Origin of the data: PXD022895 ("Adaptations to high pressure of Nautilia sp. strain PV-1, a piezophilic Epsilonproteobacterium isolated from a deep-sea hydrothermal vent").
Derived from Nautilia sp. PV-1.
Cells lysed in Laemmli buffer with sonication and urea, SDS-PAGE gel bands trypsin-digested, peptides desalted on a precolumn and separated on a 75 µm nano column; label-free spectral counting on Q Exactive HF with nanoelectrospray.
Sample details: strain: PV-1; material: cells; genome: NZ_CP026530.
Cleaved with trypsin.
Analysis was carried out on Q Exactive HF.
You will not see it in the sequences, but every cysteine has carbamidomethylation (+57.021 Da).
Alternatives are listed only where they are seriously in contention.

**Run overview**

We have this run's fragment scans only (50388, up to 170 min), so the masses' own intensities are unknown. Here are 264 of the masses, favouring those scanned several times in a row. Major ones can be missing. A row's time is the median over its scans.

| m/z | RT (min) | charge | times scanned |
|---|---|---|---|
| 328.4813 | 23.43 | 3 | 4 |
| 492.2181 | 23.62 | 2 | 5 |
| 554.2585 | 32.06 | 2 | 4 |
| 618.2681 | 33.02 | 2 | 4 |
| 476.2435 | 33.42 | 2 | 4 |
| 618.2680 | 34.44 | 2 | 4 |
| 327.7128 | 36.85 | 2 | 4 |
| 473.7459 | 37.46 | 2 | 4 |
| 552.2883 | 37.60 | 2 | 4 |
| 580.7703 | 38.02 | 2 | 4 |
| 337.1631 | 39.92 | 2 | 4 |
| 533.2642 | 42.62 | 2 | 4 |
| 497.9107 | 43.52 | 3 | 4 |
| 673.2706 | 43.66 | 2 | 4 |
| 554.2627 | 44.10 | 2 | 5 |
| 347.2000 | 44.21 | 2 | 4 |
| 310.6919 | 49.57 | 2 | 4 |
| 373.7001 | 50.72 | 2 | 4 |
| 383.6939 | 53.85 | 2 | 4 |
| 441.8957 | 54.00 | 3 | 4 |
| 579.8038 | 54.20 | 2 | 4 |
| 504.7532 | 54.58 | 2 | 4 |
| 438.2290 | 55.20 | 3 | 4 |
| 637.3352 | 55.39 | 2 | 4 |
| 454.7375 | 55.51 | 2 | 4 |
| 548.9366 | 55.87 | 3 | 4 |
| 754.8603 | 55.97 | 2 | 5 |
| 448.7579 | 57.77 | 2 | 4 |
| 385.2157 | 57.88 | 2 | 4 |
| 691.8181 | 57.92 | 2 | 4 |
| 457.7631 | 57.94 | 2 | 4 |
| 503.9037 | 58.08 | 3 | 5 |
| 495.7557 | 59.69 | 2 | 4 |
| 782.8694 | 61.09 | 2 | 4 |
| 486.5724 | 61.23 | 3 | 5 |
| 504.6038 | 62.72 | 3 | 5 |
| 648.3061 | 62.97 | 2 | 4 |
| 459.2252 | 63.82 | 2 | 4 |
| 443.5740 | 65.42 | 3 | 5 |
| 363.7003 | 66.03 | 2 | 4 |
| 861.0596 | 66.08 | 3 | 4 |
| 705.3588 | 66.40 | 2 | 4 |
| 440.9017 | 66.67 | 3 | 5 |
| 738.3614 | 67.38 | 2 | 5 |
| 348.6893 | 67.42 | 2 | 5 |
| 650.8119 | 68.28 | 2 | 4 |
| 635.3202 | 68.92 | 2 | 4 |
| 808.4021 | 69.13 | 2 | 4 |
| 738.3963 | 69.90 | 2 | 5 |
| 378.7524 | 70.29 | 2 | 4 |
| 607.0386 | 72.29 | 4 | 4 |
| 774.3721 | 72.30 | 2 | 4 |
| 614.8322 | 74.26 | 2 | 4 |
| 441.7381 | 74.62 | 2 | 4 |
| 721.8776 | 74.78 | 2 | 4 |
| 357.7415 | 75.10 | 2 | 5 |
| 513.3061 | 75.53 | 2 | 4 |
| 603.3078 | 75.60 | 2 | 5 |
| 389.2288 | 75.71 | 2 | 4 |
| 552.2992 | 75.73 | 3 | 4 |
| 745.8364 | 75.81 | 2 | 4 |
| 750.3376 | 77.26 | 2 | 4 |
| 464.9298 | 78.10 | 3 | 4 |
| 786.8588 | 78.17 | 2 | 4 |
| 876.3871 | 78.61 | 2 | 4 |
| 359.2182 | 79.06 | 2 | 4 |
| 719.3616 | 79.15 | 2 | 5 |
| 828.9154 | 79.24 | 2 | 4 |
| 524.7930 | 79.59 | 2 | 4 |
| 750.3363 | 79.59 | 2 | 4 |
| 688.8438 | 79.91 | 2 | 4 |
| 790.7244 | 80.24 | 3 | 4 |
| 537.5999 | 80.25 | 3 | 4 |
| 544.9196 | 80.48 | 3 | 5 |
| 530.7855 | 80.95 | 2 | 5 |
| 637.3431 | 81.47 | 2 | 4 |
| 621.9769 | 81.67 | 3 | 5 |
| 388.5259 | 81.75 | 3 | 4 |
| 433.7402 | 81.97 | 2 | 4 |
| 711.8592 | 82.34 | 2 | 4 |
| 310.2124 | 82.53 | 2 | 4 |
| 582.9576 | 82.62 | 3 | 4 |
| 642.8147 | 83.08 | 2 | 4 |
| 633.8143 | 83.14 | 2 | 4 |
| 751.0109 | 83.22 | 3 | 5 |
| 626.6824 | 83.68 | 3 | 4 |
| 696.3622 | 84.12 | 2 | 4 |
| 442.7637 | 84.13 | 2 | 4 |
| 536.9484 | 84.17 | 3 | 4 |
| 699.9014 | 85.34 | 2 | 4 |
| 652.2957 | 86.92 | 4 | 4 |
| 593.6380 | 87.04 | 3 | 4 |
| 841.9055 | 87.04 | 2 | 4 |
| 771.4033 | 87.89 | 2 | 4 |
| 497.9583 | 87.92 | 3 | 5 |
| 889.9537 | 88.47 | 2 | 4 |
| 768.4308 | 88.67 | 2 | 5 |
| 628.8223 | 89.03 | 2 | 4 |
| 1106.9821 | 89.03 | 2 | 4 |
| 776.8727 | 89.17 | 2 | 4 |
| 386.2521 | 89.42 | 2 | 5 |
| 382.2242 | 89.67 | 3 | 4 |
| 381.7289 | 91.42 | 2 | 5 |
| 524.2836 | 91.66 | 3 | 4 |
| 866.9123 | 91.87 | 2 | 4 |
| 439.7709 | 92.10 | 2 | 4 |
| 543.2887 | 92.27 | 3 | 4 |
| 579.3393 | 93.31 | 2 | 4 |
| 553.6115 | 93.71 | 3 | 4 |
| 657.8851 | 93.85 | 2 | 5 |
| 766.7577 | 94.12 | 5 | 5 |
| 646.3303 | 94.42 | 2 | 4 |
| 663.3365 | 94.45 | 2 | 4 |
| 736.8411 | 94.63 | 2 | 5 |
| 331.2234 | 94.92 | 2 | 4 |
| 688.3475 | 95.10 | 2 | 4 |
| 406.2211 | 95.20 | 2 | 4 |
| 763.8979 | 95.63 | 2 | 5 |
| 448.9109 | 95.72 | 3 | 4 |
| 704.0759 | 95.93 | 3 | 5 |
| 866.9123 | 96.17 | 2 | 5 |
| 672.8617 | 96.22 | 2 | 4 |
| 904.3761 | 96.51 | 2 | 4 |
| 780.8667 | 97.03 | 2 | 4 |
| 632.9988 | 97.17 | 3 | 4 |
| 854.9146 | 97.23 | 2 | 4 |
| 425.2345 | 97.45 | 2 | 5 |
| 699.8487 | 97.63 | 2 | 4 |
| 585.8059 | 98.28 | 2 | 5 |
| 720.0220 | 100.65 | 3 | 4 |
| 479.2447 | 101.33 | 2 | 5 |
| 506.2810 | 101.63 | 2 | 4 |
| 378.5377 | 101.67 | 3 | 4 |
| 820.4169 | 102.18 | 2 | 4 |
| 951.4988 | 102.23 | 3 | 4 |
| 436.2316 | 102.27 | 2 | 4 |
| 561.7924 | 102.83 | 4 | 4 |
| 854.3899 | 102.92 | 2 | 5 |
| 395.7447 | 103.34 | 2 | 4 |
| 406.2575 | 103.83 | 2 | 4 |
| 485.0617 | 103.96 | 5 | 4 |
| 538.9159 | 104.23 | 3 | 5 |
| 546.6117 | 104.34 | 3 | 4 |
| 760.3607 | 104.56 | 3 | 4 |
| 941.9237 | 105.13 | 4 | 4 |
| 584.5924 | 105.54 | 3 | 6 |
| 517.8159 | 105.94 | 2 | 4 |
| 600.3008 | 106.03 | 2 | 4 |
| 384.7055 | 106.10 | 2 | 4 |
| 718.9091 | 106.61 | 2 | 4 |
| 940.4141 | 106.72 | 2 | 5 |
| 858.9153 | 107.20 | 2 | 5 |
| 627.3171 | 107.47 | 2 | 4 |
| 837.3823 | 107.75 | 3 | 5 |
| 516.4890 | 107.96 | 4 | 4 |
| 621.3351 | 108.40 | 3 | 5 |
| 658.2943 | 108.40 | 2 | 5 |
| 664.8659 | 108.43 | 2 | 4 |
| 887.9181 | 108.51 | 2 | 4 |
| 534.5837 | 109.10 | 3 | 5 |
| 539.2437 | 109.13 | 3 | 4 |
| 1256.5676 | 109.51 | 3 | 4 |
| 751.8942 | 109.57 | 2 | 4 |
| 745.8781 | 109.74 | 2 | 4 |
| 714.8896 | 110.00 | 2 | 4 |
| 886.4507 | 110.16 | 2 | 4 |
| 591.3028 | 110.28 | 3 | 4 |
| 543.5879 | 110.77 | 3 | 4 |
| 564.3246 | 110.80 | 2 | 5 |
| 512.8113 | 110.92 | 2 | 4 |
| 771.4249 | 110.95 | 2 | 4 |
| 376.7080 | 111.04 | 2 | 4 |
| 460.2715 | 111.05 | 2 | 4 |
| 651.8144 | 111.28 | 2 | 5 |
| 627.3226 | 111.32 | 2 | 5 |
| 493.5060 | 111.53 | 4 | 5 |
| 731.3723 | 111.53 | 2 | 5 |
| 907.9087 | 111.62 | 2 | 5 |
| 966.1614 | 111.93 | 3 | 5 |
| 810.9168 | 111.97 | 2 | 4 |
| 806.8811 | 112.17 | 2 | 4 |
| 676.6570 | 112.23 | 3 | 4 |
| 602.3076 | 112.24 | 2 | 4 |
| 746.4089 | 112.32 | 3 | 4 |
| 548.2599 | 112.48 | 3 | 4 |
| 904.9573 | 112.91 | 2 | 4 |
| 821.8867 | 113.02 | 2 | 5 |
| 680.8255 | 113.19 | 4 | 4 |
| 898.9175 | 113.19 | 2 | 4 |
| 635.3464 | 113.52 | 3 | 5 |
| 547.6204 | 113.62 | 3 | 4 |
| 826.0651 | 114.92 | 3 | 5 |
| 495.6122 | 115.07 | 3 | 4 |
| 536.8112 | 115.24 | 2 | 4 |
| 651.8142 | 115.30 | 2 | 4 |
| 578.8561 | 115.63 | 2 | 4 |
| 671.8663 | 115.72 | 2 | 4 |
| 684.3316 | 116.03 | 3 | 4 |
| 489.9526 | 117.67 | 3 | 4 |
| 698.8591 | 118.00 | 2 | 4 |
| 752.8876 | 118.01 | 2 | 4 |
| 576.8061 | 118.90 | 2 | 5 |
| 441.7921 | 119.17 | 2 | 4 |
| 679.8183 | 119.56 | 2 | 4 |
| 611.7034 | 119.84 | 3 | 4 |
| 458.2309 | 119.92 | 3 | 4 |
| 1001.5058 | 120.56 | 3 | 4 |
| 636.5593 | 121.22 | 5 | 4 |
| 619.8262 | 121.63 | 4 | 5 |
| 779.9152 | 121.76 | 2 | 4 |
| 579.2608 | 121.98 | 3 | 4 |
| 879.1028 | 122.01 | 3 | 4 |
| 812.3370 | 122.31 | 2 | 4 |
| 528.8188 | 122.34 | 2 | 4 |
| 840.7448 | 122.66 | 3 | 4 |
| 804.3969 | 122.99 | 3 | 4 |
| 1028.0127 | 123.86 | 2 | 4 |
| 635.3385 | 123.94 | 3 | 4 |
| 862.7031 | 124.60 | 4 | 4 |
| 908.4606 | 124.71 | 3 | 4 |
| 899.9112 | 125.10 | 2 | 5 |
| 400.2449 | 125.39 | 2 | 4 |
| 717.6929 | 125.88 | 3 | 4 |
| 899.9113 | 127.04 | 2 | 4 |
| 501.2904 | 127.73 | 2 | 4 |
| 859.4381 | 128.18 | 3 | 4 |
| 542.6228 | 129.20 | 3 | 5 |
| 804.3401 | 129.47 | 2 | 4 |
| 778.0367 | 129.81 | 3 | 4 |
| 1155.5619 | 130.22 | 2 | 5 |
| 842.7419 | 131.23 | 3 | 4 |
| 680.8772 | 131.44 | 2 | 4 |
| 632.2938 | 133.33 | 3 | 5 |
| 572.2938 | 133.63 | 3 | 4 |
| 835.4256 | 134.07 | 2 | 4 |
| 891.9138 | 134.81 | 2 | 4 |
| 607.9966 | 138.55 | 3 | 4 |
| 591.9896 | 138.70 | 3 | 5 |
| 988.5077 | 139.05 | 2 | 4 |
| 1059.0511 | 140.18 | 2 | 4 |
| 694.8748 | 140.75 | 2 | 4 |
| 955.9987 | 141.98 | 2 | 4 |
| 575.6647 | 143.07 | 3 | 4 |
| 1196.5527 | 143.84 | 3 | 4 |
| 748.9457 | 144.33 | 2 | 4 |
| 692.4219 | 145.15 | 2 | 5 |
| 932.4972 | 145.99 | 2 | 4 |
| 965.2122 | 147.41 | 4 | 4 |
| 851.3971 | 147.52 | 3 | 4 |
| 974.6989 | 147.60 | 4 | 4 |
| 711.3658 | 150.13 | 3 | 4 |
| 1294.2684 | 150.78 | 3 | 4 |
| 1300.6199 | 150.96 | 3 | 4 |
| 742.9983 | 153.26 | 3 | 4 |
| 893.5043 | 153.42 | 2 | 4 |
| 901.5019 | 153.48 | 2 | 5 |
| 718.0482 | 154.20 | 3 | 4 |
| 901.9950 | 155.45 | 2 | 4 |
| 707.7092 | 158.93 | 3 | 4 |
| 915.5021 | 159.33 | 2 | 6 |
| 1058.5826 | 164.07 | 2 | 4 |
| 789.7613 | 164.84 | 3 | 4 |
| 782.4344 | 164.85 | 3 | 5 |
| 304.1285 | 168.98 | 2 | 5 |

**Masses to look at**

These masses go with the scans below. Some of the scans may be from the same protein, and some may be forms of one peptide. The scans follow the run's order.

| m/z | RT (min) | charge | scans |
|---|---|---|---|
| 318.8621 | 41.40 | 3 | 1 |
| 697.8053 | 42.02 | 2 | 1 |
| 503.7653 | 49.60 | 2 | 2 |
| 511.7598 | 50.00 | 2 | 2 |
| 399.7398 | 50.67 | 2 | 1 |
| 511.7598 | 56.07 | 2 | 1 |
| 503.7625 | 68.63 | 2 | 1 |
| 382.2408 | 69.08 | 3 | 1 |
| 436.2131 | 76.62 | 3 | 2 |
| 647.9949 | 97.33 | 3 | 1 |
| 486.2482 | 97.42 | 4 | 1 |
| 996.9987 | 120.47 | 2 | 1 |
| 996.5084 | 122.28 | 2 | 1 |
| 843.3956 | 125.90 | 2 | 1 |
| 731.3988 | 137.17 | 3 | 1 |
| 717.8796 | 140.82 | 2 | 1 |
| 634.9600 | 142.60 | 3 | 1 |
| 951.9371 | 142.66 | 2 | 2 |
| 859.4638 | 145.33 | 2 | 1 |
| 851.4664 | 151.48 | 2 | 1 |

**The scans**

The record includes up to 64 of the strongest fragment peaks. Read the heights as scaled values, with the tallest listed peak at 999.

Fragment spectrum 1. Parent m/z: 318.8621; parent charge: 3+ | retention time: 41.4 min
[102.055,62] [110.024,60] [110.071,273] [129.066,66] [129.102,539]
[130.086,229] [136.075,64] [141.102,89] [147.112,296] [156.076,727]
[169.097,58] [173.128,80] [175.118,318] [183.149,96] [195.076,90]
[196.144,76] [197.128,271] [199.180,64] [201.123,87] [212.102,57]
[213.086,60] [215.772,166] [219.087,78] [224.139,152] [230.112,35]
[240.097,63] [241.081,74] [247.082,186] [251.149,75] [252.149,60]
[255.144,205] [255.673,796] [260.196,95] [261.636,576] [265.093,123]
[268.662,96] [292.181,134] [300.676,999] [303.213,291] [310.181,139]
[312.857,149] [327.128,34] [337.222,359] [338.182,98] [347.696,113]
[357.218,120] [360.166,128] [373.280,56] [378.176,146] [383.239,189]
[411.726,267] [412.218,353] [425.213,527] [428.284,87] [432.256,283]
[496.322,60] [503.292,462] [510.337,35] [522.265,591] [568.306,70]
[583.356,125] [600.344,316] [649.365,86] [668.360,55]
Top candidate: QLLPAEKR
Reliability: near certain, 99%
From: Ribonucleoside-diphosphate reductase subunit beta (NAMH_0404, B9L869, Nautilia profundicola)
Assigned peaks:
* 300.676 = y5²⁺
* 503.292 = y4
* 337.222 = b3-H2O
* 175.118 = y1
* 600.344 = y5
* 303.213 = y2
* 432.256 = y3
* 224.139 = b2-H2O
* 312.857 = parent-H2O³⁺
* 357.218 = y6²⁺
* 102.055 = imm. E
* 252.149 = y4²⁺

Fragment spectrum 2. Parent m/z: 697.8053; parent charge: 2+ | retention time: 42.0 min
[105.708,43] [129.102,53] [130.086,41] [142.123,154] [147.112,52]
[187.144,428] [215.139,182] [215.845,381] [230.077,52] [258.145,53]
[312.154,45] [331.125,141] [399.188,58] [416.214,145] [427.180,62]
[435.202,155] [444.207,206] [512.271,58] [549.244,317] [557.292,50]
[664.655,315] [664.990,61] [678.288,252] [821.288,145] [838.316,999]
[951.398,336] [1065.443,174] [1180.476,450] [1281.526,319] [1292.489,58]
Top candidate: ITDNLCENCQK
Reliability: near certain, 99%
From: Histidine--tRNA ligase (hisS, B9L830, Nautilia profundicola)
Assigned peaks:
* 838.316 = y6
* 1180.476 = y9
* 187.144 = a2
* 951.398 = y7
* 1281.526 = y10
* 549.244 = y4
* 678.288 = y5
* 444.207 = b4
* 215.139 = b2
* 1065.443 = y8
* 435.202 = y3
* 821.288 = y6-NH3
* 416.214 = a4
* 331.125 = internal TDN
* 427.180 = b4-NH3
* 258.145 = y2-NH3
* 129.102 = y1-H2O
* 230.077 = internal DN
* 147.112 = y1
* 557.292 = b5
* 312.154 = b3-H2O
* 130.086 = y1-NH3

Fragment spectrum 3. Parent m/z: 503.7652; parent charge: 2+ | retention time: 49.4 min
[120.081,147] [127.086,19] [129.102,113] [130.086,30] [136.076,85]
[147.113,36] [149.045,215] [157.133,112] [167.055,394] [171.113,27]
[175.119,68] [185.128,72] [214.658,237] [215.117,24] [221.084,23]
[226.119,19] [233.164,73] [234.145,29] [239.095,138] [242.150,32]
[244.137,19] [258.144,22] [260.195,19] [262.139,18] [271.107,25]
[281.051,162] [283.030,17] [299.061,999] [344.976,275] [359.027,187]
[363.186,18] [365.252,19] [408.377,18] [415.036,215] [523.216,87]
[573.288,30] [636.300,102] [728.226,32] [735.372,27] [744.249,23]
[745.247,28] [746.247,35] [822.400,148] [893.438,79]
Top candidate: IASVICESK
Reliability: near certain, 99%
From: Response regulator receiver domain protein (NAMH_1297, B9L5Q3, Nautilia profundicola)
Assigned peaks:
* 822.400 = y7
* 129.102 = y1-H2O
* 157.133 = a2
* 636.300 = y5
* 523.216 = y4
* 893.438 = y8
* 185.128 = b2
* 147.113 = y1
* 130.086 = y1-NH3
* 234.145 = y2
* 735.372 = y6
* 363.186 = y3

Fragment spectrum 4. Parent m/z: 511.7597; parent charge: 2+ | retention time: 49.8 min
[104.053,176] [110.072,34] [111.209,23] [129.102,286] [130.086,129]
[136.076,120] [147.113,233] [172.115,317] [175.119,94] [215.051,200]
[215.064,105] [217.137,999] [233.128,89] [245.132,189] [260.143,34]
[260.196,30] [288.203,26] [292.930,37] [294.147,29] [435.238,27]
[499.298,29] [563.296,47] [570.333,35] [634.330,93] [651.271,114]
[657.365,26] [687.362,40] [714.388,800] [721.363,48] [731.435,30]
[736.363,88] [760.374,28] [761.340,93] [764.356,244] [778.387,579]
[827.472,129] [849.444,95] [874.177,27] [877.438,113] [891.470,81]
Top candidate: MLGSAQM[+15.9949]IR
Reliability: near certain, 99%
From: Ribonucleoside-diphosphate reductase subunit beta (NAMH_0404, B9L869, Nautilia profundicola)
Assigned peaks:
* 217.137 = a2
* 714.388 = y7-CH4SO
* 778.387 = y7
* 245.132 = b2
* 104.053 = imm. M
* 827.472 = y8-CH4SO
* 175.119 = y1
* 634.330 = y5
* 891.470 = y8
* 721.363 = y6
* 563.296 = y4
* 570.333 = y5-CH4SO
* 499.298 = y4-CH4SO
* 760.374 = y7-H2O
* 435.238 = y3
* 657.365 = y6-CH4SO
* 288.203 = y2

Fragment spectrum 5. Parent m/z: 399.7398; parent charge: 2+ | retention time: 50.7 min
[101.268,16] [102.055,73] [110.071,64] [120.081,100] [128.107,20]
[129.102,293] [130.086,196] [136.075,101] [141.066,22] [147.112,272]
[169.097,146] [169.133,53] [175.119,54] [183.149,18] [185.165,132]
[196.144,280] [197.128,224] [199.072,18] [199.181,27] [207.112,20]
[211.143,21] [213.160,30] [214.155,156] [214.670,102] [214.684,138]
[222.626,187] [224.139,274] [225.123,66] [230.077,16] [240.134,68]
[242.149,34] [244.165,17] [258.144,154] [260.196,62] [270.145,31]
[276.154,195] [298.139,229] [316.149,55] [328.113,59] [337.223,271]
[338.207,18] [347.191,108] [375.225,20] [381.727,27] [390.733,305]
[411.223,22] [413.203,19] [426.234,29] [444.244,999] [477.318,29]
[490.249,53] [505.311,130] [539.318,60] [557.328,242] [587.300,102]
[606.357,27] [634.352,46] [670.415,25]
Against scan 1, the neutral mass is about 156.10 Da lighter. Shifted by that mass, divided by the ion's charge: that scan's y2 to 147.112 (y1 here), y3 to 276.154 (y2 here), y4 to 347.191 (y3 here), y5 to 444.244 (y4 here), y5²⁺ to 222.626 (y4²⁺ here).
Top candidate: QLLPAEK
Reliability: near certain, 98%
From: Ribonucleoside-diphosphate reductase subunit beta (NAMH_0404, B9L869, Nautilia profundicola)
Assigned peaks:
* 444.244 = y4
* 390.733 = parent-H2O²⁺
* 129.102 = y1-H2O
* 224.139 = b2-H2O
* 147.112 = y1
* 337.223 = b3-H2O
* 557.328 = y5
* 298.139 = internal PAE
* 130.086 = y1-NH3
* 276.154 = y2
* 222.626 = y4²⁺
* 214.155 = a2
* 258.144 = y2-H2O
* 169.097 = internal PA
* 505.311 = b5-H2O
* 347.191 = y3
* 102.055 = imm. E
* 225.123 = b2-NH3
* 539.318 = y5-H2O
* 634.352 = b6-H2O
* 242.149 = b2
* 426.234 = y4-H2O
* 670.415 = y6
* 411.223 = internal LPAE
* 211.143 = internal LP
* 338.207 = b3-NH3
* 183.149 = internal LP-CO

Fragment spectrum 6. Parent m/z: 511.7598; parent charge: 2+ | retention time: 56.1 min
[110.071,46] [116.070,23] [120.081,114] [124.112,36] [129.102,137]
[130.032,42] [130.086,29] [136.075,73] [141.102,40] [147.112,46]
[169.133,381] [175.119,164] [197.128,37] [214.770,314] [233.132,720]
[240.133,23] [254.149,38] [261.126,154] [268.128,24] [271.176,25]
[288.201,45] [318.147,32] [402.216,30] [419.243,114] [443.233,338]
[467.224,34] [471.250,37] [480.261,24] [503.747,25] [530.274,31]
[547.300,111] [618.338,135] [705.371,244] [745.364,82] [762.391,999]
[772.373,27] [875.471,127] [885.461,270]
Top candidate: M[+15.9949]LGSAQMIR
Reliability: near certain, 99%
From: Ribonucleoside-diphosphate reductase subunit beta (NAMH_0404, B9L869, Nautilia profundicola)
Assigned peaks:
* 762.391 = y7
* 233.132 = a2
* 705.371 = y6
* 175.119 = y1
* 261.126 = b2
* 618.338 = y5
* 875.471 = y8
* 419.243 = y3
* 547.300 = y4
* 745.364 = y7-NH3
* 288.201 = y2
* 254.149 = b3-CH4SO
* 197.128 = b2-CH4SO
* 318.147 = b3
* 530.274 = y4-NH3
* 402.216 = y3-NH3
* 271.176 = y2-NH3

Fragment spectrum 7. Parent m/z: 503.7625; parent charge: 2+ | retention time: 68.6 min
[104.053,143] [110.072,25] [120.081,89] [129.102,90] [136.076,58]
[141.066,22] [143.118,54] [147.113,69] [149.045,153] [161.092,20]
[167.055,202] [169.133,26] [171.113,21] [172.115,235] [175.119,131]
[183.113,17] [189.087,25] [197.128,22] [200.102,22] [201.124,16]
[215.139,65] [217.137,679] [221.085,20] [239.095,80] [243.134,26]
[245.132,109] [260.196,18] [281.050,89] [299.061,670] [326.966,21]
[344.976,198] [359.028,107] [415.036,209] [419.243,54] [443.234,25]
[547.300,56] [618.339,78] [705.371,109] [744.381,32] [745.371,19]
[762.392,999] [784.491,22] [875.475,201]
Against scan 4, the neutral mass is about 15.99 Da lighter. Shared peaks include that scan's b2 and y1. Shifted by that mass: scan 4's y3 to 419.243, y4 to 547.300, y5 to 618.339, y6 to 705.371, y7 to 762.392.
Top candidate: MLGSAQMIR
Reliability: near certain, 99%
From: Ribonucleoside-diphosphate reductase subunit beta (NAMH_0404, B9L869, Nautilia profundicola)
Assigned peaks:
* 762.392 = y7
* 217.137 = a2
* 875.475 = y8
* 104.053 = imm. M
* 175.119 = y1
* 705.371 = y6
* 245.132 = b2
* 618.339 = y5
* 547.300 = y4
* 143.118 = internal LG-CO
* 419.243 = y3
* 744.381 = y7-H2O
* 200.102 = internal AQ
* 171.113 = internal LG
* 745.371 = y7-NH3

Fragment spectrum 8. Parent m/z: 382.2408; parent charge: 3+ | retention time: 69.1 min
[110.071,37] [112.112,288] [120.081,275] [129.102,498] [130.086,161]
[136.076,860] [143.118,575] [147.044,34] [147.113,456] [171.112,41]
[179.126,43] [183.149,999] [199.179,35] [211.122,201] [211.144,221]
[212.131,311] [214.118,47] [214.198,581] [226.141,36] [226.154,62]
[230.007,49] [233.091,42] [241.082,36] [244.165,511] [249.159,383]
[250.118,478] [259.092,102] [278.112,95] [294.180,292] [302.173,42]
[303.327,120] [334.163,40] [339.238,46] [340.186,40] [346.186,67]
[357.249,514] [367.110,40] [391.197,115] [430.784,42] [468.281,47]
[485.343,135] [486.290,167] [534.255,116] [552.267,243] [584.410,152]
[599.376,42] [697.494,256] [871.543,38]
Top candidate: AVNYLVKPIK
Reliability: near certain, 98%
From: Response regulator receiver domain protein (NAMH_1297, B9L5Q3, Nautilia profundicola)
Assigned peaks:
* 136.076 = imm. Y
* 143.118 = a2
* 357.249 = y3
* 129.102 = y1-H2O
* 147.113 = y1
* 697.494 = y6
* 130.086 = y1-NH3
* 584.410 = y5
* 485.343 = y4
* 391.197 = internal NYL
* 339.238 = y3-H2O
* 179.126 = y3²⁺
* 430.784 = y7²⁺
* 171.112 = b2

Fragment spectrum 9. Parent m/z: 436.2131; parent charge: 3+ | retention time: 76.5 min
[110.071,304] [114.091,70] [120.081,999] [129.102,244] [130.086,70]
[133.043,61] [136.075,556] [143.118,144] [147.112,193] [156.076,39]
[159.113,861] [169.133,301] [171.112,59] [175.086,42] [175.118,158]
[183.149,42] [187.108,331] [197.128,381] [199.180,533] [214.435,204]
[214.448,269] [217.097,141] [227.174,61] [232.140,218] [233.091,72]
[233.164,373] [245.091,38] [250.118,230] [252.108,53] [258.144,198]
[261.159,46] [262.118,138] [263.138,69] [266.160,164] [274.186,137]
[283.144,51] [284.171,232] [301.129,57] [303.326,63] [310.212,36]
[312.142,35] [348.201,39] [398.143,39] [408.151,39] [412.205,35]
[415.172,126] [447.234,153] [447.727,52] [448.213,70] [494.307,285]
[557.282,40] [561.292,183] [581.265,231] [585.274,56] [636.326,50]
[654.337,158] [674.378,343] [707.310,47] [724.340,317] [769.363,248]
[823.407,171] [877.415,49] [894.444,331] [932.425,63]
Top candidate: LFNYDCPLHK
Reliability: near certain, 99%
From: Ribonucleoside-diphosphate reductase subunit beta (NAMH_0404, B9L869, Nautilia profundicola)
Assigned peaks:
* 120.081 = imm. F
* 136.075 = imm. Y
* 233.164 = a2
* 110.071 = imm. H
* 494.307 = y4
* 769.363 = y6
* 129.102 = y1-H2O
* 284.171 = y2
* 147.112 = y1
* 266.160 = y2-H2O
* 654.337 = y5
* 130.086 = y1-NH3
* 932.425 = y7
* 133.043 = imm. C(cam)
* 261.159 = b2
* 348.201 = internal PLH
Likely co-fragmented peptide: IISVAVYNHYK (3+, m/z 436.24): b2 227.174, y3 447.234, y5 724.340, y6 823.407, y7 894.444

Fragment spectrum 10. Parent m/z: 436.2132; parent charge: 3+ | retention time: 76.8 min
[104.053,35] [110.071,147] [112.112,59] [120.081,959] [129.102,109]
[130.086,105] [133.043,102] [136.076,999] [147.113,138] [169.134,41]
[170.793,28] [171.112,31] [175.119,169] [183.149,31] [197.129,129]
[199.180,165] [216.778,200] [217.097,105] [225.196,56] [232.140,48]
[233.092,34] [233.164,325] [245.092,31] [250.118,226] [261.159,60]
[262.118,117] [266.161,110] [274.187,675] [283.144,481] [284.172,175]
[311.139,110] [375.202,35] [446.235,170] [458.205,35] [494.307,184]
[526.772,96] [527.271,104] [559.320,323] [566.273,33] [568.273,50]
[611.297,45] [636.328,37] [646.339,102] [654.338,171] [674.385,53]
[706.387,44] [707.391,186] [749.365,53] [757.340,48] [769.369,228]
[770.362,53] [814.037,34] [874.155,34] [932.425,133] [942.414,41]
Same precursor as scan 9 and at about the same time. Shared peaks include scan 9's b2, y1, y2, y4, y5, y6 and y7.
Top candidate: LFNYDCPLHK
Reliability: near certain, 99%
From: Ribonucleoside-diphosphate reductase subunit beta (NAMH_0404, B9L869, Nautilia profundicola)
Assigned peaks:
* 136.076 = imm. Y
* 120.081 = imm. F
* 233.164 = a2
* 769.369 = y6
* 494.307 = y4
* 284.172 = y2
* 654.338 = y5
* 110.071 = imm. H
* 147.113 = y1
* 932.425 = y7
* 262.118 = internal FN
* 266.161 = y2-H2O
* 129.102 = y1-H2O
* 130.086 = y1-NH3
* 133.043 = imm. C(cam)
* 261.159 = b2
* 375.202 = b3
* 458.205 = y7-NH3²⁺

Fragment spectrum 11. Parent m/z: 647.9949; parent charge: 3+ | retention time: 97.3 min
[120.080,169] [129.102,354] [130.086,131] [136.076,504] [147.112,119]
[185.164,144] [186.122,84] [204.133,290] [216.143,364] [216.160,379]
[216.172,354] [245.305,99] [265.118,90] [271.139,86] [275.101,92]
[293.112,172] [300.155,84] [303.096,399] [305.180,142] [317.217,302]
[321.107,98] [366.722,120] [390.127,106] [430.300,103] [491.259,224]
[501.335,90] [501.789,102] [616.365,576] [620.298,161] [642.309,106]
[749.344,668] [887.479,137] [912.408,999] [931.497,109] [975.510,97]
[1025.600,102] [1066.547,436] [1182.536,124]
Top candidate: KKNEFIGNVYEEWGTK
Reliability: near certain, 99%
From: Ribonucleoside-diphosphate reductase subunit beta (NAMH_0404, B9L869, Nautilia profundicola)
Assigned peaks:
* 912.408 = y7
* 749.344 = y6
* 136.076 = imm. Y
* 129.102 = b2²⁺
* 491.259 = y4
* 293.112 = internal YE
* 120.080 = imm. F
* 620.298 = y5
* 305.180 = y3
* 130.086 = y1-NH3
* 1182.536 = y10
* 147.112 = y1
* 931.497 = b8
* 275.101 = internal YE-H2O
* 265.118 = internal YE-CO
* 271.139 = internal GNV
* 186.122 = b3²⁺

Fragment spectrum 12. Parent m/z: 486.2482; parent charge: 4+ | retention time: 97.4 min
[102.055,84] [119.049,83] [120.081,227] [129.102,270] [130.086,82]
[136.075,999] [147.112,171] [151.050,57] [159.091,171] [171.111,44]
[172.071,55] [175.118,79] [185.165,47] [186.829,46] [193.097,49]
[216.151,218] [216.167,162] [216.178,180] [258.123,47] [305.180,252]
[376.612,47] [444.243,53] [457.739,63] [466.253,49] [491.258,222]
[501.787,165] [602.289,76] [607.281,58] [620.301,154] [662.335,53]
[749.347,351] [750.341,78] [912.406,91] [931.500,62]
The same neutral mass as scan 11, in a different charge state and at about the same time. Recurring here: that scan's b2²⁺, b8, y1, y3, y4, y5, y6 and y7.
Top candidate: KKNEFIGNVYEEWGTK
Reliability: near certain, 99%
From: Ribonucleoside-diphosphate reductase subunit beta (NAMH_0404, B9L869, Nautilia profundicola)
Assigned peaks:
* 136.075 = imm. Y
* 749.347 = y6
* 129.102 = b2²⁺
* 305.180 = y3
* 120.081 = imm. F
* 491.258 = y4
* 147.112 = y1
* 159.091 = imm. W
* 620.301 = y5
* 912.406 = y7
* 102.055 = imm. E
* 130.086 = y1-NH3
* 602.289 = y5-H2O
* 457.739 = b8-NH3²⁺
* 931.500 = b8
* 172.071 = internal GN
* 466.253 = b8²⁺
* 171.111 = internal IG

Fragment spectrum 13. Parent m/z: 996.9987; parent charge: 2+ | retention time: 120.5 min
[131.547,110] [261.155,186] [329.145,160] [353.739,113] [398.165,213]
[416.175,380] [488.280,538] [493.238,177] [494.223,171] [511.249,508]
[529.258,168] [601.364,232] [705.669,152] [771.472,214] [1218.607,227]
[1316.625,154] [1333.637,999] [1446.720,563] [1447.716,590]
Top candidate: GSTTSIIN[+0.9840]GCTEGIINLNK
Reliability: very likely, 90%
From: Ribonucleoside-diphosphate reductase subunit beta (NAMH_0404, B9L869, Nautilia profundicola)
Assigned peaks:
* 1333.637 = y12
* 1447.716 = y13 iso1
* 1446.720 = y13
* 488.280 = y4
* 416.175 = b5-H2O
* 601.364 = y5
* 1218.607 = y11
* 771.472 = y7
* 261.155 = y2
* 529.258 = b6-H2O
* 329.145 = b4-H2O

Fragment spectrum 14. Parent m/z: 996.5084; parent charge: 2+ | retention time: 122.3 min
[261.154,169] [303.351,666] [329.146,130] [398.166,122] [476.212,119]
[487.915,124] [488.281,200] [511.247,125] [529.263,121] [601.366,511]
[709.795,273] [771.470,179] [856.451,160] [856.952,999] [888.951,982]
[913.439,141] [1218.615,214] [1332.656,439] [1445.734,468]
Relative to scan 13, this peptide measures about 0.98 Da lighter. Shared peaks include scan 13's y2, y4, y5, y7 and y11. Shifted by that mass: that scan's y12 to 1332.656, y13 to 1445.734.
Top candidate: GSTTSIINGCTEGIINLNK
Reliability: very likely, 90%
From: Ribonucleoside-diphosphate reductase subunit beta (NAMH_0404, B9L869, Nautilia profundicola)
Assigned peaks:
* 601.366 = y5
* 1445.734 = y13
* 1332.656 = y12
* 1218.615 = y11
* 488.281 = y4
* 771.470 = y7
* 261.154 = y2
* 329.146 = b4-H2O
* 529.263 = b6-H2O

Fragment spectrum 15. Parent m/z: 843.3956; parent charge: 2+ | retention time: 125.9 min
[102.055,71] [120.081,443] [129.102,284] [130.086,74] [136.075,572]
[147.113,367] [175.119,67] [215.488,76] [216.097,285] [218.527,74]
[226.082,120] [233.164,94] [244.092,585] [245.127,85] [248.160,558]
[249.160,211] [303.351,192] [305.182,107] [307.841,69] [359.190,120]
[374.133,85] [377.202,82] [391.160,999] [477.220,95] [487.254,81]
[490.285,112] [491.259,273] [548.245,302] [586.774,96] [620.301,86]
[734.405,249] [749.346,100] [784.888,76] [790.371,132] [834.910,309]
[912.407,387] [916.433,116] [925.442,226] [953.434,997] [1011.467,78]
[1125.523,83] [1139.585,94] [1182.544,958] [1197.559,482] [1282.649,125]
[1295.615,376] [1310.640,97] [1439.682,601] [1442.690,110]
Compared with scan 11, this peptide measures about 256.19 Da lighter. Shared peaks include that scan's y1, y3, y4, y5, y6, y7 and y10.
Top candidate: NEFIGNVYEEWGTK
Reliability: near certain, 99%
From: Ribonucleoside-diphosphate reductase subunit beta (NAMH_0404, B9L869, Nautilia profundicola)
Assigned peaks:
* 391.160 = b3
* 1182.544 = y10
* 244.092 = b2
* 136.075 = imm. Y
* 248.160 = y2
* 120.081 = imm. F
* 912.407 = y7
* 1295.615 = y11
* 147.113 = y1
* 216.097 = a2
* 129.102 = y1-H2O
* 491.259 = y4
* 226.082 = b2-H2O
* 1442.690 = y12
* 305.182 = y3
* 749.346 = y6
* 620.301 = y5
* 374.133 = b3-NH3
* 1125.523 = y9
* 1011.467 = y8
* 130.086 = y1-NH3
* 102.055 = imm. E
Likely co-fragmented peptide: RFEDELYPFIETK (2+, m/z 843.92): y3 377.202, y4 490.285, b4 548.245, y6 734.405, b6 790.371, b7 953.434, b9 1197.559, b10 1310.640, b11 1439.682

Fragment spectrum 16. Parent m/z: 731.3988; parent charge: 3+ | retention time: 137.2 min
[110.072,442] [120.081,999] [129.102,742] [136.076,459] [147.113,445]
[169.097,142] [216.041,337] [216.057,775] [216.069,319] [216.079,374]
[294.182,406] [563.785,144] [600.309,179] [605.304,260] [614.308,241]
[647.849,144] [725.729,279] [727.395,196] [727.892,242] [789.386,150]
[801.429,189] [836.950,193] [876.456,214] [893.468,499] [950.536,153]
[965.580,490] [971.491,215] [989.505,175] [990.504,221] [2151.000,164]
Top candidate: FIQRDEVTHTLLFANIFK
Reliability: very likely, 90%
From: Ribonucleoside-diphosphate reductase subunit beta (NAMH_0404, B9L869, Nautilia profundicola)
Assigned peaks:
* 120.081 = imm. F
* 129.102 = y1-H2O
* 893.468 = b15²⁺
* 965.580 = y8
* 147.113 = y1
* 110.072 = imm. H
* 294.182 = y2
* 725.729 = parent-NH3³⁺
* 605.304 = b10-H2O²⁺
* 727.892 = b12²⁺ iso1
* 614.308 = b10²⁺
* 971.491 = b8-H2O
* 727.395 = b12²⁺
* 989.505 = b8
* 789.386 = b6
* 563.785 = b9²⁺

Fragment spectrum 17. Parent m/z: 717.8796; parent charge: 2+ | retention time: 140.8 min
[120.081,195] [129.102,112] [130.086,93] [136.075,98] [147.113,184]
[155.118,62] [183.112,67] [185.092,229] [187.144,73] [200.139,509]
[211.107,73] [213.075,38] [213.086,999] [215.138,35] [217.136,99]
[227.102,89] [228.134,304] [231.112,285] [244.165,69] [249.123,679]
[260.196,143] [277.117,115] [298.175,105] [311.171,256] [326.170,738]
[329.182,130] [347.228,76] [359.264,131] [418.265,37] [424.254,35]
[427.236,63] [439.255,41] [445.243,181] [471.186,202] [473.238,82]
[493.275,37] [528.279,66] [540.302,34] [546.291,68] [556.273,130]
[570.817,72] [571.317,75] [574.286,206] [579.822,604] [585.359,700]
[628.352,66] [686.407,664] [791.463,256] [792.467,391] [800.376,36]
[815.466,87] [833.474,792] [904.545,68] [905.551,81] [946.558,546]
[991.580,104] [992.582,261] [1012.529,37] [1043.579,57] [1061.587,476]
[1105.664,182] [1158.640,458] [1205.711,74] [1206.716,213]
Top candidate: EFPDLFTPEVIK
Reliability: near certain, 99%
From: Ribonucleoside-diphosphate reductase subunit beta (NAMH_0404, B9L869, Nautilia profundicola)
Assigned peaks:
* 213.086 = internal PD
* 833.474 = y7
* 326.170 = internal PDL
* 585.359 = y5
* 249.123 = a2
* 686.407 = y6
* 579.822 = y10²⁺
* 946.558 = y8
* 1061.587 = y9
* 1158.640 = y10
* 185.092 = internal PD-CO
* 574.286 = internal PDLFT
* 471.186 = b4-H2O
* 120.081 = imm. F
* 147.113 = y1
* 260.196 = y2
* 359.264 = y3
* 277.117 = b2
* 129.102 = y1-H2O
* 130.086 = y1-NH3
* 227.102 = internal PE
* 815.466 = y7-H2O
* 473.238 = internal FPDL
* 571.317 = y10-H2O²⁺ iso1
* 570.817 = y10-H2O²⁺
* 1043.579 = y9-H2O
* 439.255 = internal PEVI

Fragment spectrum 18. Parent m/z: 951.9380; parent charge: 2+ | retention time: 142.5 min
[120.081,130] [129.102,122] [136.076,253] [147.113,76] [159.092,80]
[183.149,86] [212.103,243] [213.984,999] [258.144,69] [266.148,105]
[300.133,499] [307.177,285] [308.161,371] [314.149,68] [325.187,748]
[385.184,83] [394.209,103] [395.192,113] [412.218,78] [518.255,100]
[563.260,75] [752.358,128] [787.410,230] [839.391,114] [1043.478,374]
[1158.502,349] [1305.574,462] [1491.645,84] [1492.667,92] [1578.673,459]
Top candidate: NPISWFDGFSSFNEQK
Reliability: near certain, 99%
From: Ribonucleoside-diphosphate reductase subunit beta (NAMH_0404, B9L869, Nautilia profundicola)
Assigned peaks:
* 325.187 = b3
* 1305.574 = y11
* 1578.673 = y13
* 1043.478 = y9
* 308.161 = b3-NH3
* 1158.502 = y10
* 307.177 = b3-H2O
* 212.103 = b2
* 120.081 = imm. F
* 752.358 = y6
* 129.102 = y1-H2O
* 839.391 = y7
* 395.192 = b4-NH3
* 394.209 = b4-H2O
* 518.255 = y4
* 1491.645 = y12
* 159.092 = imm. W
* 412.218 = b4
* 147.113 = y1
* 258.144 = y2-NH3

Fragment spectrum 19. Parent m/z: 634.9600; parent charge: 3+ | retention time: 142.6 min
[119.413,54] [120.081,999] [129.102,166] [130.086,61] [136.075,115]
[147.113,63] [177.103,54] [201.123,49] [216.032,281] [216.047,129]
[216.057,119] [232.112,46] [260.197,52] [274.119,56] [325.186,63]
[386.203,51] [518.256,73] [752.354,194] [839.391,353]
The same neutral mass as scan 18, at another charge and at about the same time. Shared peaks include that scan's b3, y1, y4, y6 and y7.
Top candidate: NPISWFDGFSSFNEQK
Reliability: very likely, 90%
From: Ribonucleoside-diphosphate reductase subunit beta (NAMH_0404, B9L869, Nautilia profundicola)
Assigned peaks:
* 120.081 = imm. F
* 839.391 = y7
* 752.354 = y6
* 129.102 = y1-H2O
* 518.256 = y4
* 147.113 = y1
* 325.186 = b3
* 130.086 = y1-NH3
* 274.119 = internal SW
* 386.203 = y3-H2O
* 201.123 = internal IS

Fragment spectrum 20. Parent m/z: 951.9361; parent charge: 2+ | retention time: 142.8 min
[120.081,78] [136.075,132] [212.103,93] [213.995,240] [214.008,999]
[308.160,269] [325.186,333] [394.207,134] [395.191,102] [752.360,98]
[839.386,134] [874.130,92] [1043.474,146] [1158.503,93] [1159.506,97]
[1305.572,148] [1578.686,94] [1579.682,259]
Same neutral mass as scan 19, at another charge and at about the same time. The peaks in common include scan 19's b3, y6 and y7.
Top candidate: NPISWFDGFSSFNEQK
Reliability: very likely, 90%
From: Ribonucleoside-diphosphate reductase subunit beta (NAMH_0404, B9L869, Nautilia profundicola)
Assigned peaks:
* 325.186 = b3
* 308.160 = b3-NH3
* 1305.572 = y11
* 1043.474 = y9
* 394.207 = b4-H2O
* 839.386 = y7
* 395.191 = b4-NH3
* 752.360 = y6
* 1159.506 = y10 iso1
* 1578.686 = y13
* 1158.503 = y10
* 212.103 = b2
* 120.081 = imm. F

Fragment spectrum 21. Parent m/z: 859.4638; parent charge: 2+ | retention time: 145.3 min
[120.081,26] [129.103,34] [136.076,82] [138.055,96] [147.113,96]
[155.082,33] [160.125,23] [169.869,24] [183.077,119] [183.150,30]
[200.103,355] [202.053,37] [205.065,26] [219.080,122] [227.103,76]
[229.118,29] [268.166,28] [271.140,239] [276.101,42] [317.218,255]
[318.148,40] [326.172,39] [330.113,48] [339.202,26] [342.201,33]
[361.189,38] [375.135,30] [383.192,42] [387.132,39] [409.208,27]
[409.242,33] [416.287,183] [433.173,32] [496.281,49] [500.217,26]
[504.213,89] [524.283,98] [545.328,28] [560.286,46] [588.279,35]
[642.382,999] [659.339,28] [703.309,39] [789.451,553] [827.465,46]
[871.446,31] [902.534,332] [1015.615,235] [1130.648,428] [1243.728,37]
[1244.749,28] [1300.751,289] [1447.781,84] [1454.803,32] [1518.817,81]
Top candidate: AQAM[+15.9949]GLDLLFPEVGLK
Reliability: near certain, 99%
From: Ribonucleoside-diphosphate reductase subunit beta (NAMH_0404, B9L869, Nautilia profundicola)
Assigned peaks:
* 642.382 = y6
* 789.451 = y7
* 1130.648 = y10
* 200.103 = b2
* 902.534 = y8
* 1300.751 = y12
* 317.218 = y3
* 271.140 = b3
* 1015.615 = y9
* 416.287 = y4
* 219.080 = internal AM[+15.9949]
* 183.077 = b2-NH3
* 524.283 = b6-CH4SO
* 147.113 = y1
* 1447.781 = y13
* 1518.817 = y14
* 227.103 = internal PE
* 827.465 = parent-CH4SO²⁺
* 560.286 = a6
* 383.192 = internal PEVG
* 276.101 = internal AM[+15.9949]G
* 318.148 = internal M[+15.9949]GL
* 703.309 = b7
* 326.172 = internal PEV
* 1243.728 = y11
* 588.279 = b6
* 129.103 = y1-H2O
* 342.201 = internal LDL
* 433.173 = internal M[+15.9949]GLD
* 229.118 = internal LD
* 545.328 = y5
* 205.065 = internal M[+15.9949]G
* 120.081 = imm. F

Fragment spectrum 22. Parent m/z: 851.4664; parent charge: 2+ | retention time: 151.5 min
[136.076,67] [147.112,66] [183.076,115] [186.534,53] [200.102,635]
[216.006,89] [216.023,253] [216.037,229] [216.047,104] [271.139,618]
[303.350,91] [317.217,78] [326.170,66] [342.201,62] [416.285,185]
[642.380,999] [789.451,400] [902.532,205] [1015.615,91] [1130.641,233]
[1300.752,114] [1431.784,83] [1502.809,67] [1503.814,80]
Compared with scan 21, the neutral mass is about 15.99 Da lighter. The peaks in common include scan 21's y3, y4, y6, y7, y8, y9, y10 and y12. Moved by the same mass: that scan's y13 to 1431.784.
Top candidate: AQAMGLDLLFPEVGLK
Reliability: near certain, 99%
From: Ribonucleoside-diphosphate reductase subunit beta (NAMH_0404, B9L869, Nautilia profundicola)
Assigned peaks:
* 642.380 = y6
* 200.102 = b2
* 271.139 = b3
* 789.451 = y7
* 1130.641 = y10
* 902.532 = y8
* 416.285 = y4
* 183.076 = b2-NH3
* 1300.752 = y12
* 1015.615 = y9
* 1431.784 = y13
* 317.217 = y3
* 326.170 = internal PEV
* 147.112 = y1
* 342.201 = internal LDL

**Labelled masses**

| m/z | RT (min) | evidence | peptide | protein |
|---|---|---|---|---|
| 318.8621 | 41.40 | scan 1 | QLLPAEKR | Ribonucleoside-diphosphate reductase subunit beta (B9L869) |
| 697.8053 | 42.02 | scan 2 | ITDNLCENCQK | hisS |
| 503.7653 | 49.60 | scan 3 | IASVICESK | Response regulator receiver domain protein (B9L5Q3) |
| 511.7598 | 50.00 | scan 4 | MLGSAQM[+15.9949]IR | Ribonucleoside-diphosphate reductase subunit beta (B9L869) |
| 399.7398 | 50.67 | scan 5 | QLLPAEK | Ribonucleoside-diphosphate reductase subunit beta (B9L869) |
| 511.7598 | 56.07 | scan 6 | M[+15.9949]LGSAQMIR | Ribonucleoside-diphosphate reductase subunit beta (B9L869) |
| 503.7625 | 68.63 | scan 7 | MLGSAQMIR | Ribonucleoside-diphosphate reductase subunit beta (B9L869) |
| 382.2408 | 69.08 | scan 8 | AVNYLVKPIK | Response regulator receiver domain protein (B9L5Q3) |
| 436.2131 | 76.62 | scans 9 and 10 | LFNYDCPLHK | Ribonucleoside-diphosphate reductase subunit beta (B9L869) |
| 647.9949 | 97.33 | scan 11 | KKNEFIGNVYEEWGTK | Ribonucleoside-diphosphate reductase subunit beta (B9L869) |
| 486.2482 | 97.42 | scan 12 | KKNEFIGNVYEEWGTK | Ribonucleoside-diphosphate reductase subunit beta (B9L869) |
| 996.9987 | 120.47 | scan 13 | GSTTSIIN[+0.9840]GCTEGIINLNK | Ribonucleoside-diphosphate reductase subunit beta (B9L869) |
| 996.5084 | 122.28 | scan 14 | GSTTSIINGCTEGIINLNK | Ribonucleoside-diphosphate reductase subunit beta (B9L869) |
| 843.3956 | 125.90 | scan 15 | NEFIGNVYEEWGTK | Ribonucleoside-diphosphate reductase subunit beta (B9L869) |
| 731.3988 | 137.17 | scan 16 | FIQRDEVTHTLLFANIFK | Ribonucleoside-diphosphate reductase subunit beta (B9L869) |
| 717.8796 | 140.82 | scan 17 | EFPDLFTPEVIK | Ribonucleoside-diphosphate reductase subunit beta (B9L869) |
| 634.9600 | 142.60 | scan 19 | NPISWFDGFSSFNEQK | Ribonucleoside-diphosphate reductase subunit beta (B9L869) |
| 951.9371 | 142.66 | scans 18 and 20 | NPISWFDGFSSFNEQK | Ribonucleoside-diphosphate reductase subunit beta (B9L869) |
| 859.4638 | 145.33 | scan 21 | AQAM[+15.9949]GLDLLFPEVGLK | Ribonucleoside-diphosphate reductase subunit beta (B9L869) |
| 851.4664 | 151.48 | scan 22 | AQAMGLDLLFPEVGLK | Ribonucleoside-diphosphate reductase subunit beta (B9L869) |

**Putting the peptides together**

- Scans 1, 4, 5, 6, 7, 9, 10, 11, 12, 13, 14, 15, 16, 17, 18, 19, 20, 21 and 22: 11 peptides of Ribonucleoside-diphosphate reductase subunit beta (NAMH_0404, B9L869, Nautilia profundicola). These scans cover residues 6-34, 68-75, 152-167, 207-233, 238-249 and 294-325 of its 346 residues.
- Scans 3 and 8: 2 peptides of Response regulator receiver domain protein (NAMH_1297, B9L5Q3, Nautilia profundicola). These scans cover residues 62-71 and 101-109 of its 183 residues.